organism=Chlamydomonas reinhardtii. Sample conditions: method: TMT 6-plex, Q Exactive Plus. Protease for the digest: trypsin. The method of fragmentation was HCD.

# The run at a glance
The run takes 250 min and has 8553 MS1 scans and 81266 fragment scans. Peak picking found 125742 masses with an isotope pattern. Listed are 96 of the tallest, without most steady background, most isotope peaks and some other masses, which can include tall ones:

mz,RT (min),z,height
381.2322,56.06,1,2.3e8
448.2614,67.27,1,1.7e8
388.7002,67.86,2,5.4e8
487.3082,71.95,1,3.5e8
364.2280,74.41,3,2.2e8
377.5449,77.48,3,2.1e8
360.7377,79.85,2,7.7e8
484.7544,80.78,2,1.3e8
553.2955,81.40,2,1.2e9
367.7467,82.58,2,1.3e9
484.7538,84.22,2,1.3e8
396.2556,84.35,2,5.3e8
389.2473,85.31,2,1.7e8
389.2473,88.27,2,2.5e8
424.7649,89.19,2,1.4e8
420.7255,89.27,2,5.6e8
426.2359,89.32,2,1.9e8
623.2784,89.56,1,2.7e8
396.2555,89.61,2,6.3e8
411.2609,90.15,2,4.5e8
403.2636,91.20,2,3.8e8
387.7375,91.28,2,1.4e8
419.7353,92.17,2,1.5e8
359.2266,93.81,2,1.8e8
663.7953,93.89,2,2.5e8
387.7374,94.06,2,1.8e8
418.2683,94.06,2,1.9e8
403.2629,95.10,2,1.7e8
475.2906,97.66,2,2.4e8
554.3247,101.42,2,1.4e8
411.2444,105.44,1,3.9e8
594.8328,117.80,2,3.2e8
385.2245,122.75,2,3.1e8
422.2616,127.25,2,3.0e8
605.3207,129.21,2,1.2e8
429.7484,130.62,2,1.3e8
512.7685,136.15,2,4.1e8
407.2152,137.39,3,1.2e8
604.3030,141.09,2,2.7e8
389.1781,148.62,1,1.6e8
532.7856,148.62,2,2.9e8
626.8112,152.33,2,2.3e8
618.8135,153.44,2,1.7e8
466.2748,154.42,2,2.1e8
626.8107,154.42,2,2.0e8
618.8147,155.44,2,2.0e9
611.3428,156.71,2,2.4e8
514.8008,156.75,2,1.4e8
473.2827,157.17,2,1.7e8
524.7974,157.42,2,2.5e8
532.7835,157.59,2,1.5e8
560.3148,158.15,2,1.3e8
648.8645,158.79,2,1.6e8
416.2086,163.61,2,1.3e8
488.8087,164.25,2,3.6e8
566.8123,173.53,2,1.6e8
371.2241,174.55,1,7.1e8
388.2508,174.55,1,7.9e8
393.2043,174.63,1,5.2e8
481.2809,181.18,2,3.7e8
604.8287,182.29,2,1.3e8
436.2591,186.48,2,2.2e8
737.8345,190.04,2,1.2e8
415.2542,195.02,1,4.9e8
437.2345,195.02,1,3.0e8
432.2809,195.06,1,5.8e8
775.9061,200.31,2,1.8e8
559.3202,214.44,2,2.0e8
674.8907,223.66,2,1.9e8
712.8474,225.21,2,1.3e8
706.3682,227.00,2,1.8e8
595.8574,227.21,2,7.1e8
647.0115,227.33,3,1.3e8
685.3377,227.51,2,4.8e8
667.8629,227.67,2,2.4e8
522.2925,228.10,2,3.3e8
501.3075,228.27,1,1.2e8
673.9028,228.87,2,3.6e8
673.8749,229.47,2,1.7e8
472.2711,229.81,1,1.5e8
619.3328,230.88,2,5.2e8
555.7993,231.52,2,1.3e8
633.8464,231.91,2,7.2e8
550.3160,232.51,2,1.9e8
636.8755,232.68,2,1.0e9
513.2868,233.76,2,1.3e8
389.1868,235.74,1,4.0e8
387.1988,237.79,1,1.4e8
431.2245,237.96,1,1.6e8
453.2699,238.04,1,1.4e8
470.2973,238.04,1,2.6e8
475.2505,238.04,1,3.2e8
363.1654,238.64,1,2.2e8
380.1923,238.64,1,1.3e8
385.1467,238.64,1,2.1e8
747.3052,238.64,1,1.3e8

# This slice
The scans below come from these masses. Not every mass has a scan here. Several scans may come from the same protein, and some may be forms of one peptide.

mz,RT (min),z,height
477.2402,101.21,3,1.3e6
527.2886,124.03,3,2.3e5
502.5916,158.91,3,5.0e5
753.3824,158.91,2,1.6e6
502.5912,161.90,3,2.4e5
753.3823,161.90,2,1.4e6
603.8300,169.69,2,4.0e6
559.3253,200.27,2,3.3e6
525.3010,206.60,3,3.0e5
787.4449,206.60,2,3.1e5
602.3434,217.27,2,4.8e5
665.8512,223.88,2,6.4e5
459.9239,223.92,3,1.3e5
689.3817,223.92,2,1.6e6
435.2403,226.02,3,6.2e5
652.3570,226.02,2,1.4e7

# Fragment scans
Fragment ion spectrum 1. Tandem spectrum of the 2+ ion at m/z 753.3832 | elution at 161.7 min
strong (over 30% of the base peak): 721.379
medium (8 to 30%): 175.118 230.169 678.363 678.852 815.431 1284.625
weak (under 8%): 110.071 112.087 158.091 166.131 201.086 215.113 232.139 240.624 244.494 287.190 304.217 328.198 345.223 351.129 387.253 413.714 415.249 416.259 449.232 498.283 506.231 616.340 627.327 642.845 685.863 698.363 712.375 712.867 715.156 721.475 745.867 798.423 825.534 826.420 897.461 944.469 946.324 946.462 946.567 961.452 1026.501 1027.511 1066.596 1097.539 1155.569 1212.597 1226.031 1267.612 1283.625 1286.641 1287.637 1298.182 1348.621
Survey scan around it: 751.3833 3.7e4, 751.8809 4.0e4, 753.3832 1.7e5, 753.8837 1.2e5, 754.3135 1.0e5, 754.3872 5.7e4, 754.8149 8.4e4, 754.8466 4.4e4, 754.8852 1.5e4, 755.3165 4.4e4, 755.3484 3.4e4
Fragment matches:
* 175.118 = y1
* 232.139 = y2
* 345.223 = y3
* 416.259 = y4
* 616.340 = y6
* 815.431 = y8
* 944.469 = y9
* 287.190 = b1
* 415.249 = b2
* 961.452 = b7
* 158.091 = y1-NH3
* 215.113 = y2-NH3
* 328.198 = y3-NH3
* 1027.511 = y10-CH4SO
* 1155.569 = y11-CH4SO
* 498.283 = b3-CH4SO
* 627.327 = b4-CH4SO
* 698.363 = b5-CH4SO
* 826.420 = b6-CH4SO
* 897.461 = b7-CH4SO
* 1026.501 = b8-CH4SO
* 1097.539 = b9-CH4SO
* 387.253 = a2
* 721.379 = parent-CH4SO++
* 112.087 = imm R-NH3
* 230.169 = intact tag
Interpretation: (+229.16)-GQM(+15.99)EAQAEALGR
Reliability: 99%
Competing matches: none found

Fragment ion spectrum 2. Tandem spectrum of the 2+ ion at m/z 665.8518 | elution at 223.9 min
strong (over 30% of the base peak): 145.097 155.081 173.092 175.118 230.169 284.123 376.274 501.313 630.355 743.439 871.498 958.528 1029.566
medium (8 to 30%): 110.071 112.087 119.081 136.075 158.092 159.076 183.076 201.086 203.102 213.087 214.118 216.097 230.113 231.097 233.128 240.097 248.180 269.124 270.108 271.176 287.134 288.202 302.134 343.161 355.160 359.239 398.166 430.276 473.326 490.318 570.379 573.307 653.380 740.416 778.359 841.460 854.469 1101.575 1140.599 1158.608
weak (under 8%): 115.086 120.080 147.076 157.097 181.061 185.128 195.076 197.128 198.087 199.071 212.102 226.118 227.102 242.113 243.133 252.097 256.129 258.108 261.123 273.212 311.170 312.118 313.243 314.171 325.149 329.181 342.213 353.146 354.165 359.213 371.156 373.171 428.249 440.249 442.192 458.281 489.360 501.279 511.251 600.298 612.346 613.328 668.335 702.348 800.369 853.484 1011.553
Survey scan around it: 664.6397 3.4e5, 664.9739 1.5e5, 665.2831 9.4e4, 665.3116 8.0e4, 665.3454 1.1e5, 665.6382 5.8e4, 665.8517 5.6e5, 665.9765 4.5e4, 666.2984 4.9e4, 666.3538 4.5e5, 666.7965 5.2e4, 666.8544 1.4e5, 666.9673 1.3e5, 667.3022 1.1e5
Fragment matches:
* 175.118 = y1
* 288.202 = y2
* 359.239 = y3
* 430.276 = y4
* 501.313 = y5
* 630.355 = y6
* 743.439 = y7
* 871.498 = y8
* 958.528 = y9
* 1029.566 = y10
* 1158.608 = y11
* 173.092 = b2
* 302.134 = b3
* 373.171 = b4
* 158.092 = y1-NH3
* 271.176 = y2-NH3
* 342.213 = y3-NH3
* 612.346 = y6-H2O
* 613.328 = y6-NH3
* 853.484 = y8-H2O
* 854.469 = y8-NH3
* 1011.553 = y10-H2O
* 1140.599 = y11-H2O
* 155.081 = b2-H2O
* 284.123 = b3-H2O
* 355.160 = b4-H2O
* 442.192 = b5-H2O
* 145.097 = a2
* 159.076 = int AS
* 183.076 = int EA-H2O
* 185.128 = int AL
* 198.087 = int SQ-H2O
* 201.086 = int EA
* 203.102 = int TE-CO
* 213.087 = int TE-H2O
* 214.118 = int AAA
* 216.097 = int SQ
* 231.097 = int TE
* 243.133 = int LE
* 269.124 = int ASQ-H2O
* 287.134 = int ASQ
* 311.170 = int SQL-H2O
* 314.171 = int LEA
* 329.181 = int SQL
* 343.161 = int EAAA
* 112.087 = imm R-NH3
Interpretation: ATEASQLEAAALR
Reliability: 99%
Competing matches: none found

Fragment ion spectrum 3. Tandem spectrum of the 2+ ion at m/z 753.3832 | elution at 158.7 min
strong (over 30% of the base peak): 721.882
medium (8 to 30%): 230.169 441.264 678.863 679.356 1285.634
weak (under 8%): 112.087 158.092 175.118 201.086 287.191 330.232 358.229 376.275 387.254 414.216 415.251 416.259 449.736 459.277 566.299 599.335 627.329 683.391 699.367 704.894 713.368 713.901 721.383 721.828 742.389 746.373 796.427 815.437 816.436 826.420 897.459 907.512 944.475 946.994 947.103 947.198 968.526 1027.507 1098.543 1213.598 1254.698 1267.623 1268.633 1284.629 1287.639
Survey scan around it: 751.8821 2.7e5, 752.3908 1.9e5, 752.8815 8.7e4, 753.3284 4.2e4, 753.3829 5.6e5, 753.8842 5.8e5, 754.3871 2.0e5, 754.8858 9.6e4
The same precursor as scan 1, but 3 min earlier. The peaks in common include scan 1's b1, b2, y1, y4, y8 and y9.
Fragment matches:
* 175.118 = y1
* 416.259 = y4
* 815.437 = y8
* 944.475 = y9
* 287.191 = b1
* 415.251 = b2
* 158.092 = y1-NH3
* 1027.507 = y10-CH4SO
* 627.329 = b4-CH4SO
* 826.420 = b6-CH4SO
* 897.459 = b7-CH4SO
* 387.254 = a2
* 721.383 = parent-CH4SO++
* 112.087 = imm R-NH3
* 230.169 = intact tag
Interpretation: (+229.16)-GQM(+15.99)EAQAEALGR
Reliability: 90%
Competing matches: none found

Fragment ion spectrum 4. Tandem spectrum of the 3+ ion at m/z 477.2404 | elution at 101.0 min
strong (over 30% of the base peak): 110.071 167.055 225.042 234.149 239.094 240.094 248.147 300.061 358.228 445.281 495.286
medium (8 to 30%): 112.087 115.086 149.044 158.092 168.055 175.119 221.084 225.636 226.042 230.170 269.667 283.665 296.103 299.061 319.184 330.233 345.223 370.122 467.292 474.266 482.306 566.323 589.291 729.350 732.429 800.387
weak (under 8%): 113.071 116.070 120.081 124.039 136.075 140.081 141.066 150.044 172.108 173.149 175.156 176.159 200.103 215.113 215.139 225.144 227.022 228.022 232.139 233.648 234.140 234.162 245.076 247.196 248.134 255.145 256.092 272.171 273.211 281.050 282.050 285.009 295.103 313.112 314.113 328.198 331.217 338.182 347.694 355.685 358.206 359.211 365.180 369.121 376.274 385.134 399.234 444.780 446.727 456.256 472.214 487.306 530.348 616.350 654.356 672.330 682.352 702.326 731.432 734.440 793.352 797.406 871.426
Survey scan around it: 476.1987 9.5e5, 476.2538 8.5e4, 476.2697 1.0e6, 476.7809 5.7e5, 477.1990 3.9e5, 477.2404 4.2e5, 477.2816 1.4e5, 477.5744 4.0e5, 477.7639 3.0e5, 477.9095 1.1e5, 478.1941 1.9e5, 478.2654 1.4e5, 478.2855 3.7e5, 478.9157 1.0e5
Fragment matches:
* 175.119 = y1
* 232.139 = y2
* 345.223 = y3
* 474.266 = y4
* 589.291 = y5
* 793.352 = y7
* 358.228 = b1
* 495.286 = b2
* 248.147 = b2++
* 566.323 = b3
* 283.665 = b3++
* 319.184 = b4++
* 347.694 = b5++
* 158.092 = y1-NH3
* 215.113 = y2-NH3
* 328.198 = y3-NH3
* 456.256 = y4-H2O
* 672.330 = y6-CH4SO
* 729.350 = y7-CH4SO
* 800.387 = y8-CH4SO
* 871.426 = y9-CH4SO
* 330.233 = a1
* 467.292 = a2
* 200.103 = int AAG
* 110.071 = imm H
* 112.087 = imm R-NH3
* 230.170 = intact tag
Interpretation: (+229.16)-QHAAGM(+15.99)DELGR
Reliability: 99%
Competing matches: none found

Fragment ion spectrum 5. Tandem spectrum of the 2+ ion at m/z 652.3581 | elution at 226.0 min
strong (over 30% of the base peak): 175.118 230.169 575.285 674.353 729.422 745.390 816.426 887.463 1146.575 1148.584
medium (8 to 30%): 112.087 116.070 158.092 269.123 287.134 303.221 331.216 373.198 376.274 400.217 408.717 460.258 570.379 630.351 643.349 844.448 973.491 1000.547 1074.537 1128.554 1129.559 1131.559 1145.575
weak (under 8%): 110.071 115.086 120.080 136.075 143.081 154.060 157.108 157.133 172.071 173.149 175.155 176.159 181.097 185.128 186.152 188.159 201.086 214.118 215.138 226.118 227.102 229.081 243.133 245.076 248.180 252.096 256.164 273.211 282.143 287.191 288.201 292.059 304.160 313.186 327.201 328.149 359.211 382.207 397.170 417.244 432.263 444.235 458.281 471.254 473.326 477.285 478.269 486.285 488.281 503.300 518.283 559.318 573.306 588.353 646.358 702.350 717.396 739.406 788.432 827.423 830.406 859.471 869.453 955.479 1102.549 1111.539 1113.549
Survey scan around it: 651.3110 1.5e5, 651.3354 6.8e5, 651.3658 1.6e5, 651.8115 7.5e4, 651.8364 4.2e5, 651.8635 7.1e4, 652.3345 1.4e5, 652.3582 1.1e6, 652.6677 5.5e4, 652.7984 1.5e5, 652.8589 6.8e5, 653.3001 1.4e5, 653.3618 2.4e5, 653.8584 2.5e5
Fragment matches:
* 175.118 = y1
* 304.160 = y2
* 417.244 = y3
* 488.281 = y4
* 559.318 = y5
* 630.351 = y6
* 729.422 = y7
* 844.448 = y8
* 973.491 = y9
* 331.216 = b1
* 460.258 = b2
* 575.285 = b3
* 674.353 = b4
* 745.390 = b5
* 816.426 = b6
* 887.463 = b7
* 1000.547 = b8
* 157.108 = y1-H2O
* 158.092 = y1-NH3
* 287.134 = y2-NH3
* 400.217 = y3-NH3
* 471.254 = y4-NH3
* 827.423 = y8-NH3
* 955.479 = y9-H2O
* 869.453 = b7-H2O
* 303.221 = a1
* 432.263 = a2
* 646.358 = a4
* 717.396 = a5
* 788.432 = a6
* 859.471 = a7
* 643.349 = parent-H2O++
* 115.086 = int AA-CO
* 143.081 = int AA
* 157.133 = int AL-CO
* 185.128 = int AL
* 214.118 = int AAA
* 215.138 = int LE-CO
* 243.133 = int LE
* 245.076 = int ED
* 256.164 = int AAL
* 313.186 = int VAAA
* 327.201 = int AAAL
* 112.087 = imm R-NH3
* 230.169 = intact tag
Interpretation: (+229.16)-TEDVAAALER
Reliability: 99%
Competing matches: none found

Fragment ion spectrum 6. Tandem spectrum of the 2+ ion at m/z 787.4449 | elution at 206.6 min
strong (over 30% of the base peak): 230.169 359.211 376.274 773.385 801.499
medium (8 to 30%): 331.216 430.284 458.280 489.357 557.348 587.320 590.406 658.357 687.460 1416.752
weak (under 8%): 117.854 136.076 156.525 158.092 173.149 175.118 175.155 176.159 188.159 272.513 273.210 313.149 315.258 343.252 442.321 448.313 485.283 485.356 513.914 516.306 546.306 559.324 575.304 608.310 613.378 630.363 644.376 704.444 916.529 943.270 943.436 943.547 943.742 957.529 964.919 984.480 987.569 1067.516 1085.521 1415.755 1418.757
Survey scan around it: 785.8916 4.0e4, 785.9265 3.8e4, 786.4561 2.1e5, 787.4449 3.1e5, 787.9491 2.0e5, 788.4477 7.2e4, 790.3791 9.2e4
Fragment matches:
* 376.274 = y1
* 489.357 = y2
* 590.406 = y3
* 704.444 = y4
* 801.499 = y5
* 916.529 = y6
* 987.569 = y7
* 359.211 = b1
* 458.280 = b2
* 587.320 = b3
* 658.357 = b4
* 773.385 = b5
* 984.480 = b7
* 1085.521 = b8
* 485.283 = y7-H2O++
* 1067.516 = b8-H2O
* 331.216 = a1
* 430.284 = a2
* 559.324 = a3
* 630.363 = a4
* 313.149 = int PNT
* 230.169 = intact tag
Interpretation: (+229.16)-EVEADPNTIK(+229.16)
Reliability: 99%
Competing matches: none found

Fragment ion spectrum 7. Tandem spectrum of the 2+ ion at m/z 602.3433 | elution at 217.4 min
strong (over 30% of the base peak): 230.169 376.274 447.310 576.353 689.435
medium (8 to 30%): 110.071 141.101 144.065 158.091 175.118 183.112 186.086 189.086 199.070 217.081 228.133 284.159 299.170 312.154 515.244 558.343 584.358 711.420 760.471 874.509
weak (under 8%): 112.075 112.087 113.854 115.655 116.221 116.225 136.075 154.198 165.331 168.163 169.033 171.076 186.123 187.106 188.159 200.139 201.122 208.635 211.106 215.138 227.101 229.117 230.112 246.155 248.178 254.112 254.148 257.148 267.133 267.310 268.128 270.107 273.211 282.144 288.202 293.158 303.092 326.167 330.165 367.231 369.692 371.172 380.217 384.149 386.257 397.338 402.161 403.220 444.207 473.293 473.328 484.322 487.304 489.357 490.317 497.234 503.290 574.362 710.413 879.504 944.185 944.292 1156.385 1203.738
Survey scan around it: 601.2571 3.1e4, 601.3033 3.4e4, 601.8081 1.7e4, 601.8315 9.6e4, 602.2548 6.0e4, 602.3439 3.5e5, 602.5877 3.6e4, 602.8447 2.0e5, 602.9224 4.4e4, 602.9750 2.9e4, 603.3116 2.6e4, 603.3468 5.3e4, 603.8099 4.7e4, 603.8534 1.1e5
Fragment matches:
* 376.274 = y1
* 447.310 = y2
* 576.353 = y3
* 689.435 = y4
* 760.471 = y5
* 874.509 = y6
* 217.081 = b2
* 330.165 = b3
* 444.207 = b4
* 515.244 = b5
* 558.343 = y3-H2O
* 199.070 = b2-H2O
* 312.154 = b3-H2O
* 497.234 = b5-H2O
* 189.086 = a2
* 158.091 = int NA-CO
* 186.086 = int NA
* 200.139 = int IN-CO
* 215.138 = int TI
* 228.133 = int IN
* 299.170 = int INA
* 230.169 = intact tag
Interpretation: DTINALEAK(+229.16)
Reliability: 99%
Competing matches: none found

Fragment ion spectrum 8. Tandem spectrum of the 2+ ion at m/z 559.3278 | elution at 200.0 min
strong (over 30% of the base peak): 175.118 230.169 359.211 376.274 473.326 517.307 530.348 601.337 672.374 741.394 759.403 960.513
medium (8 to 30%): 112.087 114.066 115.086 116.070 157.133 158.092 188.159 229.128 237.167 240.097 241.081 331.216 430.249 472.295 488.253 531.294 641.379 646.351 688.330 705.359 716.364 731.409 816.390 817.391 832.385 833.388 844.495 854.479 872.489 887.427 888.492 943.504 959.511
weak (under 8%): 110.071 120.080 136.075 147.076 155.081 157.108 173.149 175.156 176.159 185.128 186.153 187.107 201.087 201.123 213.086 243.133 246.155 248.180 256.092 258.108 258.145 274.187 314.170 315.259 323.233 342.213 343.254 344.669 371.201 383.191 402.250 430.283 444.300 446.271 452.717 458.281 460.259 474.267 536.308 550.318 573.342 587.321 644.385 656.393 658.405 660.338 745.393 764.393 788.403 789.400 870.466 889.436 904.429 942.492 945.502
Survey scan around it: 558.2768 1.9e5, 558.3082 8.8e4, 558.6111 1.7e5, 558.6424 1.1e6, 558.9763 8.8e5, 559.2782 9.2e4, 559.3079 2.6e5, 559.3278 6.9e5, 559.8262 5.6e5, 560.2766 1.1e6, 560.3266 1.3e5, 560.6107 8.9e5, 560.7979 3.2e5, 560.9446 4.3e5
Fragment matches:
* 175.118 = y1
* 246.155 = y2
* 446.271 = y4
* 517.307 = y5
* 646.351 = y6
* 359.211 = b1
* 472.295 = b2
* 601.337 = b3
* 672.374 = b4
* 759.403 = b5
* 872.489 = b6
* 157.108 = y1-H2O
* 158.092 = y1-NH3
* 229.128 = y2-NH3
* 342.213 = y3-NH3
* 741.394 = b5-H2O
* 854.479 = b6-H2O
* 331.216 = a1
* 444.300 = a2
* 573.342 = a3
* 731.409 = a5
* 844.495 = a6
* 550.318 = parent-H2O++
* 314.170 = int LEA
* 112.087 = imm R-NH3
* 230.169 = intact tag
Interpretation: (+229.16)-ELEASLAR
Reliability: 85%
Competing matches: none found

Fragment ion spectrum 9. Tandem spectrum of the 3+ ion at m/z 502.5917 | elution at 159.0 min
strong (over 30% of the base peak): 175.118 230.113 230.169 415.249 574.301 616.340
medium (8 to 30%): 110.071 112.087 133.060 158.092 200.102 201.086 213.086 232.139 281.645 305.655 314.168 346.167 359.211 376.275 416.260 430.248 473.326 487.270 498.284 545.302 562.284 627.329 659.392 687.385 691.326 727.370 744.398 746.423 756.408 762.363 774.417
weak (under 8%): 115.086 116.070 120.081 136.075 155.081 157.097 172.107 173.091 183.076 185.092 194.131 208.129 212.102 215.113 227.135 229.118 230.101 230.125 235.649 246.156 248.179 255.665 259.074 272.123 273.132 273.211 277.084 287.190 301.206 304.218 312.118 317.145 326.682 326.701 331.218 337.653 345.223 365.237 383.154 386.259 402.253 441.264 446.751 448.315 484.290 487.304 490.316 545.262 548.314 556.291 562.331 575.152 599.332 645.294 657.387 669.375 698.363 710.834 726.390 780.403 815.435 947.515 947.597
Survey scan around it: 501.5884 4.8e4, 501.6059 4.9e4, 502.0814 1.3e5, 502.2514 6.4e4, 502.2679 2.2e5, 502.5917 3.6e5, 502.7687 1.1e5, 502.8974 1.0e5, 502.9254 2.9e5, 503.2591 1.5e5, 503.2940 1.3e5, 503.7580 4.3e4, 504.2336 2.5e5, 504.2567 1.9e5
The same neutral mass as scan 1, in a different charge state, but 3 min earlier. The peaks in common include scan 1's b1, b2, y1, y2, y3, y4, y6 and y8.
Fragment matches:
* 175.118 = y1
* 232.139 = y2
* 345.223 = y3
* 416.260 = y4
* 545.302 = y5
* 616.340 = y6
* 744.398 = y7
* 815.435 = y8
* 287.190 = b1
* 415.249 = b2
* 562.284 = b3
* 691.326 = b4
* 762.363 = b5
* 158.092 = y1-NH3
* 215.113 = y2-NH3
* 726.390 = y7-H2O
* 727.370 = y7-NH3
* 498.284 = b3-CH4SO
* 545.262 = b3-NH3
* 627.329 = b4-CH4SO
* 698.363 = b5-CH4SO
* 272.123 = int AEA
* 314.168 = int EAL
* 112.087 = imm R-NH3
* 230.169 = intact tag
Interpretation: (+229.16)-GQM(+15.99)EAQAEALGR
Reliability: 99%
Competing matches: none found

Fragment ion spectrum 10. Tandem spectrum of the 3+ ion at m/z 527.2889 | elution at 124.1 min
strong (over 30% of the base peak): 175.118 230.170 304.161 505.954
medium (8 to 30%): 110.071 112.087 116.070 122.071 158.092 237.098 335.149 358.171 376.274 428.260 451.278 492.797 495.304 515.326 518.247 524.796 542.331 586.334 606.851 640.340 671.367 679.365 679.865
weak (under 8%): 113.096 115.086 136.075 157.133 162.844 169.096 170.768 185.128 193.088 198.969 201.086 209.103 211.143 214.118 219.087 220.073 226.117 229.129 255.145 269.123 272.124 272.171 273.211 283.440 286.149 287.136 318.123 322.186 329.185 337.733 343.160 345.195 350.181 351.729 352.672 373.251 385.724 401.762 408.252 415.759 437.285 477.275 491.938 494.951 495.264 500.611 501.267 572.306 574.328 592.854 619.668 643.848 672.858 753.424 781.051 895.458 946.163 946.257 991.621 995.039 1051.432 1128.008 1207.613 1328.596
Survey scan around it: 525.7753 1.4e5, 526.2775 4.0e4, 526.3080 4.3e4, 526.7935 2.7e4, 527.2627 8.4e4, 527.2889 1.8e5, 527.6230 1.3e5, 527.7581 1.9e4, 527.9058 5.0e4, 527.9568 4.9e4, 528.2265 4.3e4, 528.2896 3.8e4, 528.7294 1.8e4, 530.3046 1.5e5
Fragment matches:
* 175.118 = y1
* 304.161 = y2
* 345.195 = b1
* 351.729 = b2++
* 415.759 = b3++
* 451.278 = b4++
* 524.796 = b5++
* 574.328 = b6++
* 158.092 = y1-NH3
* 286.149 = y2-H2O
* 287.136 = y2-NH3
* 505.954 = parent-CH4SO+++
* 112.087 = imm R-NH3
* 230.170 = intact tag
Interpretation: (+229.16)-DK(+229.16)QAM(+15.99)VEER
Reliability: 95%
Competing matches: none found

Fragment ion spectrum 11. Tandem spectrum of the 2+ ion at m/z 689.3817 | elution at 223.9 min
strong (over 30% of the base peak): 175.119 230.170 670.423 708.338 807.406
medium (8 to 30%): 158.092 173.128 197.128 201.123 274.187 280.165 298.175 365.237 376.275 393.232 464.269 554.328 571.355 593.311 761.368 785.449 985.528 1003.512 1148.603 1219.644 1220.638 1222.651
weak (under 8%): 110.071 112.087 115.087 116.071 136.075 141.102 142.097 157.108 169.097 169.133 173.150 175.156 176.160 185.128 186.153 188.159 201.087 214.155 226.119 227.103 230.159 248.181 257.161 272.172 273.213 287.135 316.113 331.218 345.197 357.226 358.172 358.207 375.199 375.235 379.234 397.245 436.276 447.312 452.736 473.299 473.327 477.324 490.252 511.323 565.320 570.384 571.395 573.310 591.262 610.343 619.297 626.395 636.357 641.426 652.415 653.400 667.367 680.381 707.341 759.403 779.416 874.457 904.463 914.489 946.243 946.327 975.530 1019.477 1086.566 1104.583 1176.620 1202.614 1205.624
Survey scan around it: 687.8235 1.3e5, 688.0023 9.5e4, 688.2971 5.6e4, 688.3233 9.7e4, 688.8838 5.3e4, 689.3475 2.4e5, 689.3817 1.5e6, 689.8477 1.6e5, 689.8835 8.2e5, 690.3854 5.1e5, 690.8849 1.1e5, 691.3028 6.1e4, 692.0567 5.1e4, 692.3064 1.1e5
Fragment matches:
* 175.119 = y1
* 274.187 = y2
* 375.235 = y3
* 571.355 = y5
* 670.423 = y6
* 785.449 = y7
* 914.489 = y8
* 985.528 = y9
* 393.232 = b1
* 464.269 = b2
* 593.311 = b3
* 708.338 = b4
* 807.406 = b5
* 904.463 = b6
* 1104.583 = b8
* 157.108 = y1-H2O
* 158.092 = y1-NH3
* 257.161 = y2-NH3
* 357.226 = y3-H2O
* 358.207 = y3-NH3
* 554.328 = y5-NH3
* 652.415 = y6-H2O
* 653.400 = y6-NH3
* 1086.566 = b8-H2O
* 365.237 = a1
* 436.276 = a2
* 565.320 = a3
* 779.416 = a5
* 680.381 = parent-H2O++
* 169.133 = int VP-CO
* 173.128 = int VT-CO
* 197.128 = int VP
* 201.087 = int AE
* 201.123 = int VT
* 280.165 = int PVT-H2O
* 298.175 = int PVT
* 316.113 = int AED
* 397.245 = int VPVT
* 112.087 = imm R-NH3
* 136.075 = imm Y
* 230.170 = intact tag
Interpretation: (+229.16)-YAEDVPVTVR
Reliability: 99%
Competing matches: none found
Likely co-fragmented peptide: (+229.16)-EMEAALEAER [z=2] - y3 375.199, b2 490.252, b3 619.297, b5 761.368, b6 874.457, y9 1019.477

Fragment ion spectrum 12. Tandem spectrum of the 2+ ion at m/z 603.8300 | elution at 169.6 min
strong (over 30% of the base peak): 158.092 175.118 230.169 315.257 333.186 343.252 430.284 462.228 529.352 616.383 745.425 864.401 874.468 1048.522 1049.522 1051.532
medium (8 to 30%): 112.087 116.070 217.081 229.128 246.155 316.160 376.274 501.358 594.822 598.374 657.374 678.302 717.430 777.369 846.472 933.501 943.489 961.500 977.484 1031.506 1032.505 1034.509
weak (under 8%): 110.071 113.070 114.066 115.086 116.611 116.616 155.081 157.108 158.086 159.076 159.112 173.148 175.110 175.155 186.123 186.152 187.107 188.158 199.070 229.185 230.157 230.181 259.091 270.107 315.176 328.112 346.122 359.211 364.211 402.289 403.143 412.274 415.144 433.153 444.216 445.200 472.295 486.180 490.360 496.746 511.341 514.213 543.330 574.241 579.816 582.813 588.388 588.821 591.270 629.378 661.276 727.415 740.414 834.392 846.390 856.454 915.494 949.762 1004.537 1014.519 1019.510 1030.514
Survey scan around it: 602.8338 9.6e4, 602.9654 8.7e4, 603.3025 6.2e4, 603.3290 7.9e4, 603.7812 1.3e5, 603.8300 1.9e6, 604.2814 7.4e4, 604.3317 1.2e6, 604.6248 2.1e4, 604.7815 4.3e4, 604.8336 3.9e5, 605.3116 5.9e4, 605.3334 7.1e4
Fragment matches:
* 175.118 = y1
* 246.155 = y2
* 333.186 = y3
* 462.228 = y4
* 591.270 = y5
* 678.302 = y6
* 777.369 = y7
* 864.401 = y8
* 343.252 = b1
* 430.284 = b2
* 529.352 = b3
* 616.383 = b4
* 745.425 = b5
* 874.468 = b6
* 961.500 = b7
* 157.108 = y1-H2O
* 158.092 = y1-NH3
* 229.128 = y2-NH3
* 315.176 = y3-H2O
* 316.160 = y3-NH3
* 444.216 = y4-H2O
* 445.200 = y4-NH3
* 574.241 = y5-NH3
* 661.276 = y6-NH3
* 846.390 = y8-H2O
* 412.274 = b2-H2O
* 511.341 = b3-H2O
* 598.374 = b4-H2O
* 727.415 = b5-H2O
* 856.454 = b6-H2O
* 943.489 = b7-H2O
* 1014.519 = b8-H2O
* 315.257 = a1
* 402.289 = a2
* 501.358 = a3
* 588.388 = a4
* 717.430 = a5
* 846.472 = a6
* 933.501 = a7
* 594.822 = parent-H2O++
* 159.076 = int SA
* 159.112 = int SV-CO
* 187.107 = int SV
* 199.070 = int SE-H2O
* 217.081 = int SE
* 259.091 = int EE
* 328.112 = int SEE-H2O
* 346.122 = int SEE
* 433.153 = int SEES
* 112.087 = imm R-NH3
* 230.169 = intact tag
Interpretation: (+229.16)-LSVSEESAR
Reliability: 99%
Competing matches: none found

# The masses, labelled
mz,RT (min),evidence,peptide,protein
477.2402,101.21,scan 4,(+229.16)-QHAAGM(+15.99)DELGR,Uncharacterized protein (A0A2K3E2H5)
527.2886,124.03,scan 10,(+229.16)-DK(+229.16)QAM(+15.99)VEER,Translin-associated factor X-interacting protein 1 N-terminal domain-containing protein (A0A2K3CYI2)
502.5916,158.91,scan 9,(+229.16)-GQM(+15.99)EAQAEALGR,Translin-associated factor X-interacting protein 1 N-terminal domain-containing protein (A0A2K3CYI2)
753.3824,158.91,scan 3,(+229.16)-GQM(+15.99)EAQAEALGR,Translin-associated factor X-interacting protein 1 N-terminal domain-containing protein (A0A2K3CYI2)
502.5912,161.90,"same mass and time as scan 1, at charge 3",(+229.16)-GQM(+15.99)EAQAEALGR,Translin-associated factor X-interacting protein 1 N-terminal domain-containing protein (A0A2K3CYI2)
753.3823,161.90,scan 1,(+229.16)-GQM(+15.99)EAQAEALGR,Translin-associated factor X-interacting protein 1 N-terminal domain-containing protein (A0A2K3CYI2)
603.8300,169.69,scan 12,(+229.16)-LSVSEESAR,Translin-associated factor X-interacting protein 1 N-terminal domain-containing protein (A0A2K3CYI2)
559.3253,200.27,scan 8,(+229.16)-ELEASLAR,Uncharacterized protein (A0A2K3E2H5)
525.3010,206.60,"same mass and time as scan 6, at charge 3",(+229.16)-EVEADPNTIK(+229.16),PAS domain-containing protein (A0A2K3E4J2)
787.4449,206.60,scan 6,(+229.16)-EVEADPNTIK(+229.16),PAS domain-containing protein (A0A2K3E4J2)
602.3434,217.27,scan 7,DTINALEAK(+229.16),Uncharacterized protein (A0A2K3E2H5)
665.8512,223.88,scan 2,ATEASQLEAAALR,Translin-associated factor X-interacting protein 1 N-terminal domain-containing protein (A0A2K3CYI2)
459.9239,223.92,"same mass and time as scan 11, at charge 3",(+229.16)-YAEDVPVTVR,PAS domain-containing protein (A0A2K3E4J2)
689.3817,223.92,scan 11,(+229.16)-YAEDVPVTVR,PAS domain-containing protein (A0A2K3E4J2)
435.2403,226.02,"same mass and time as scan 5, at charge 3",(+229.16)-TEDVAAALER,Translin-associated factor X-interacting protein 1 N-terminal domain-containing protein (A0A2K3CYI2)
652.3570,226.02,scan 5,(+229.16)-TEDVAAALER,Translin-associated factor X-interacting protein 1 N-terminal domain-containing protein (A0A2K3CYI2)

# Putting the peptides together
- Scans 1, 2, 3, 5, 9, 10 and 12: 5 peptides of Translin-associated factor X-interacting protein 1 N-terminal domain-containing protein (CHLRE_14g627650v5, A0A2K3CYI2). These scans cover residues 175-183, 188-199, 210-222, 228-236 and 651-660 of its 889 residues.
- Scans 4, 7 and 8: 3 peptides of Uncharacterized protein (CHLRE_02g103700v5, A0A2K3E2H5). These scans cover residues 59-69, 340-347 and 428-436 of its 460 residues.
- Scans 6 and 11: 2 peptides of PAS domain-containing protein (CHLRE_02g142166v5, A0A2K3E4J2). These scans cover residues 726-735 and 807-816 of its 3198 residues.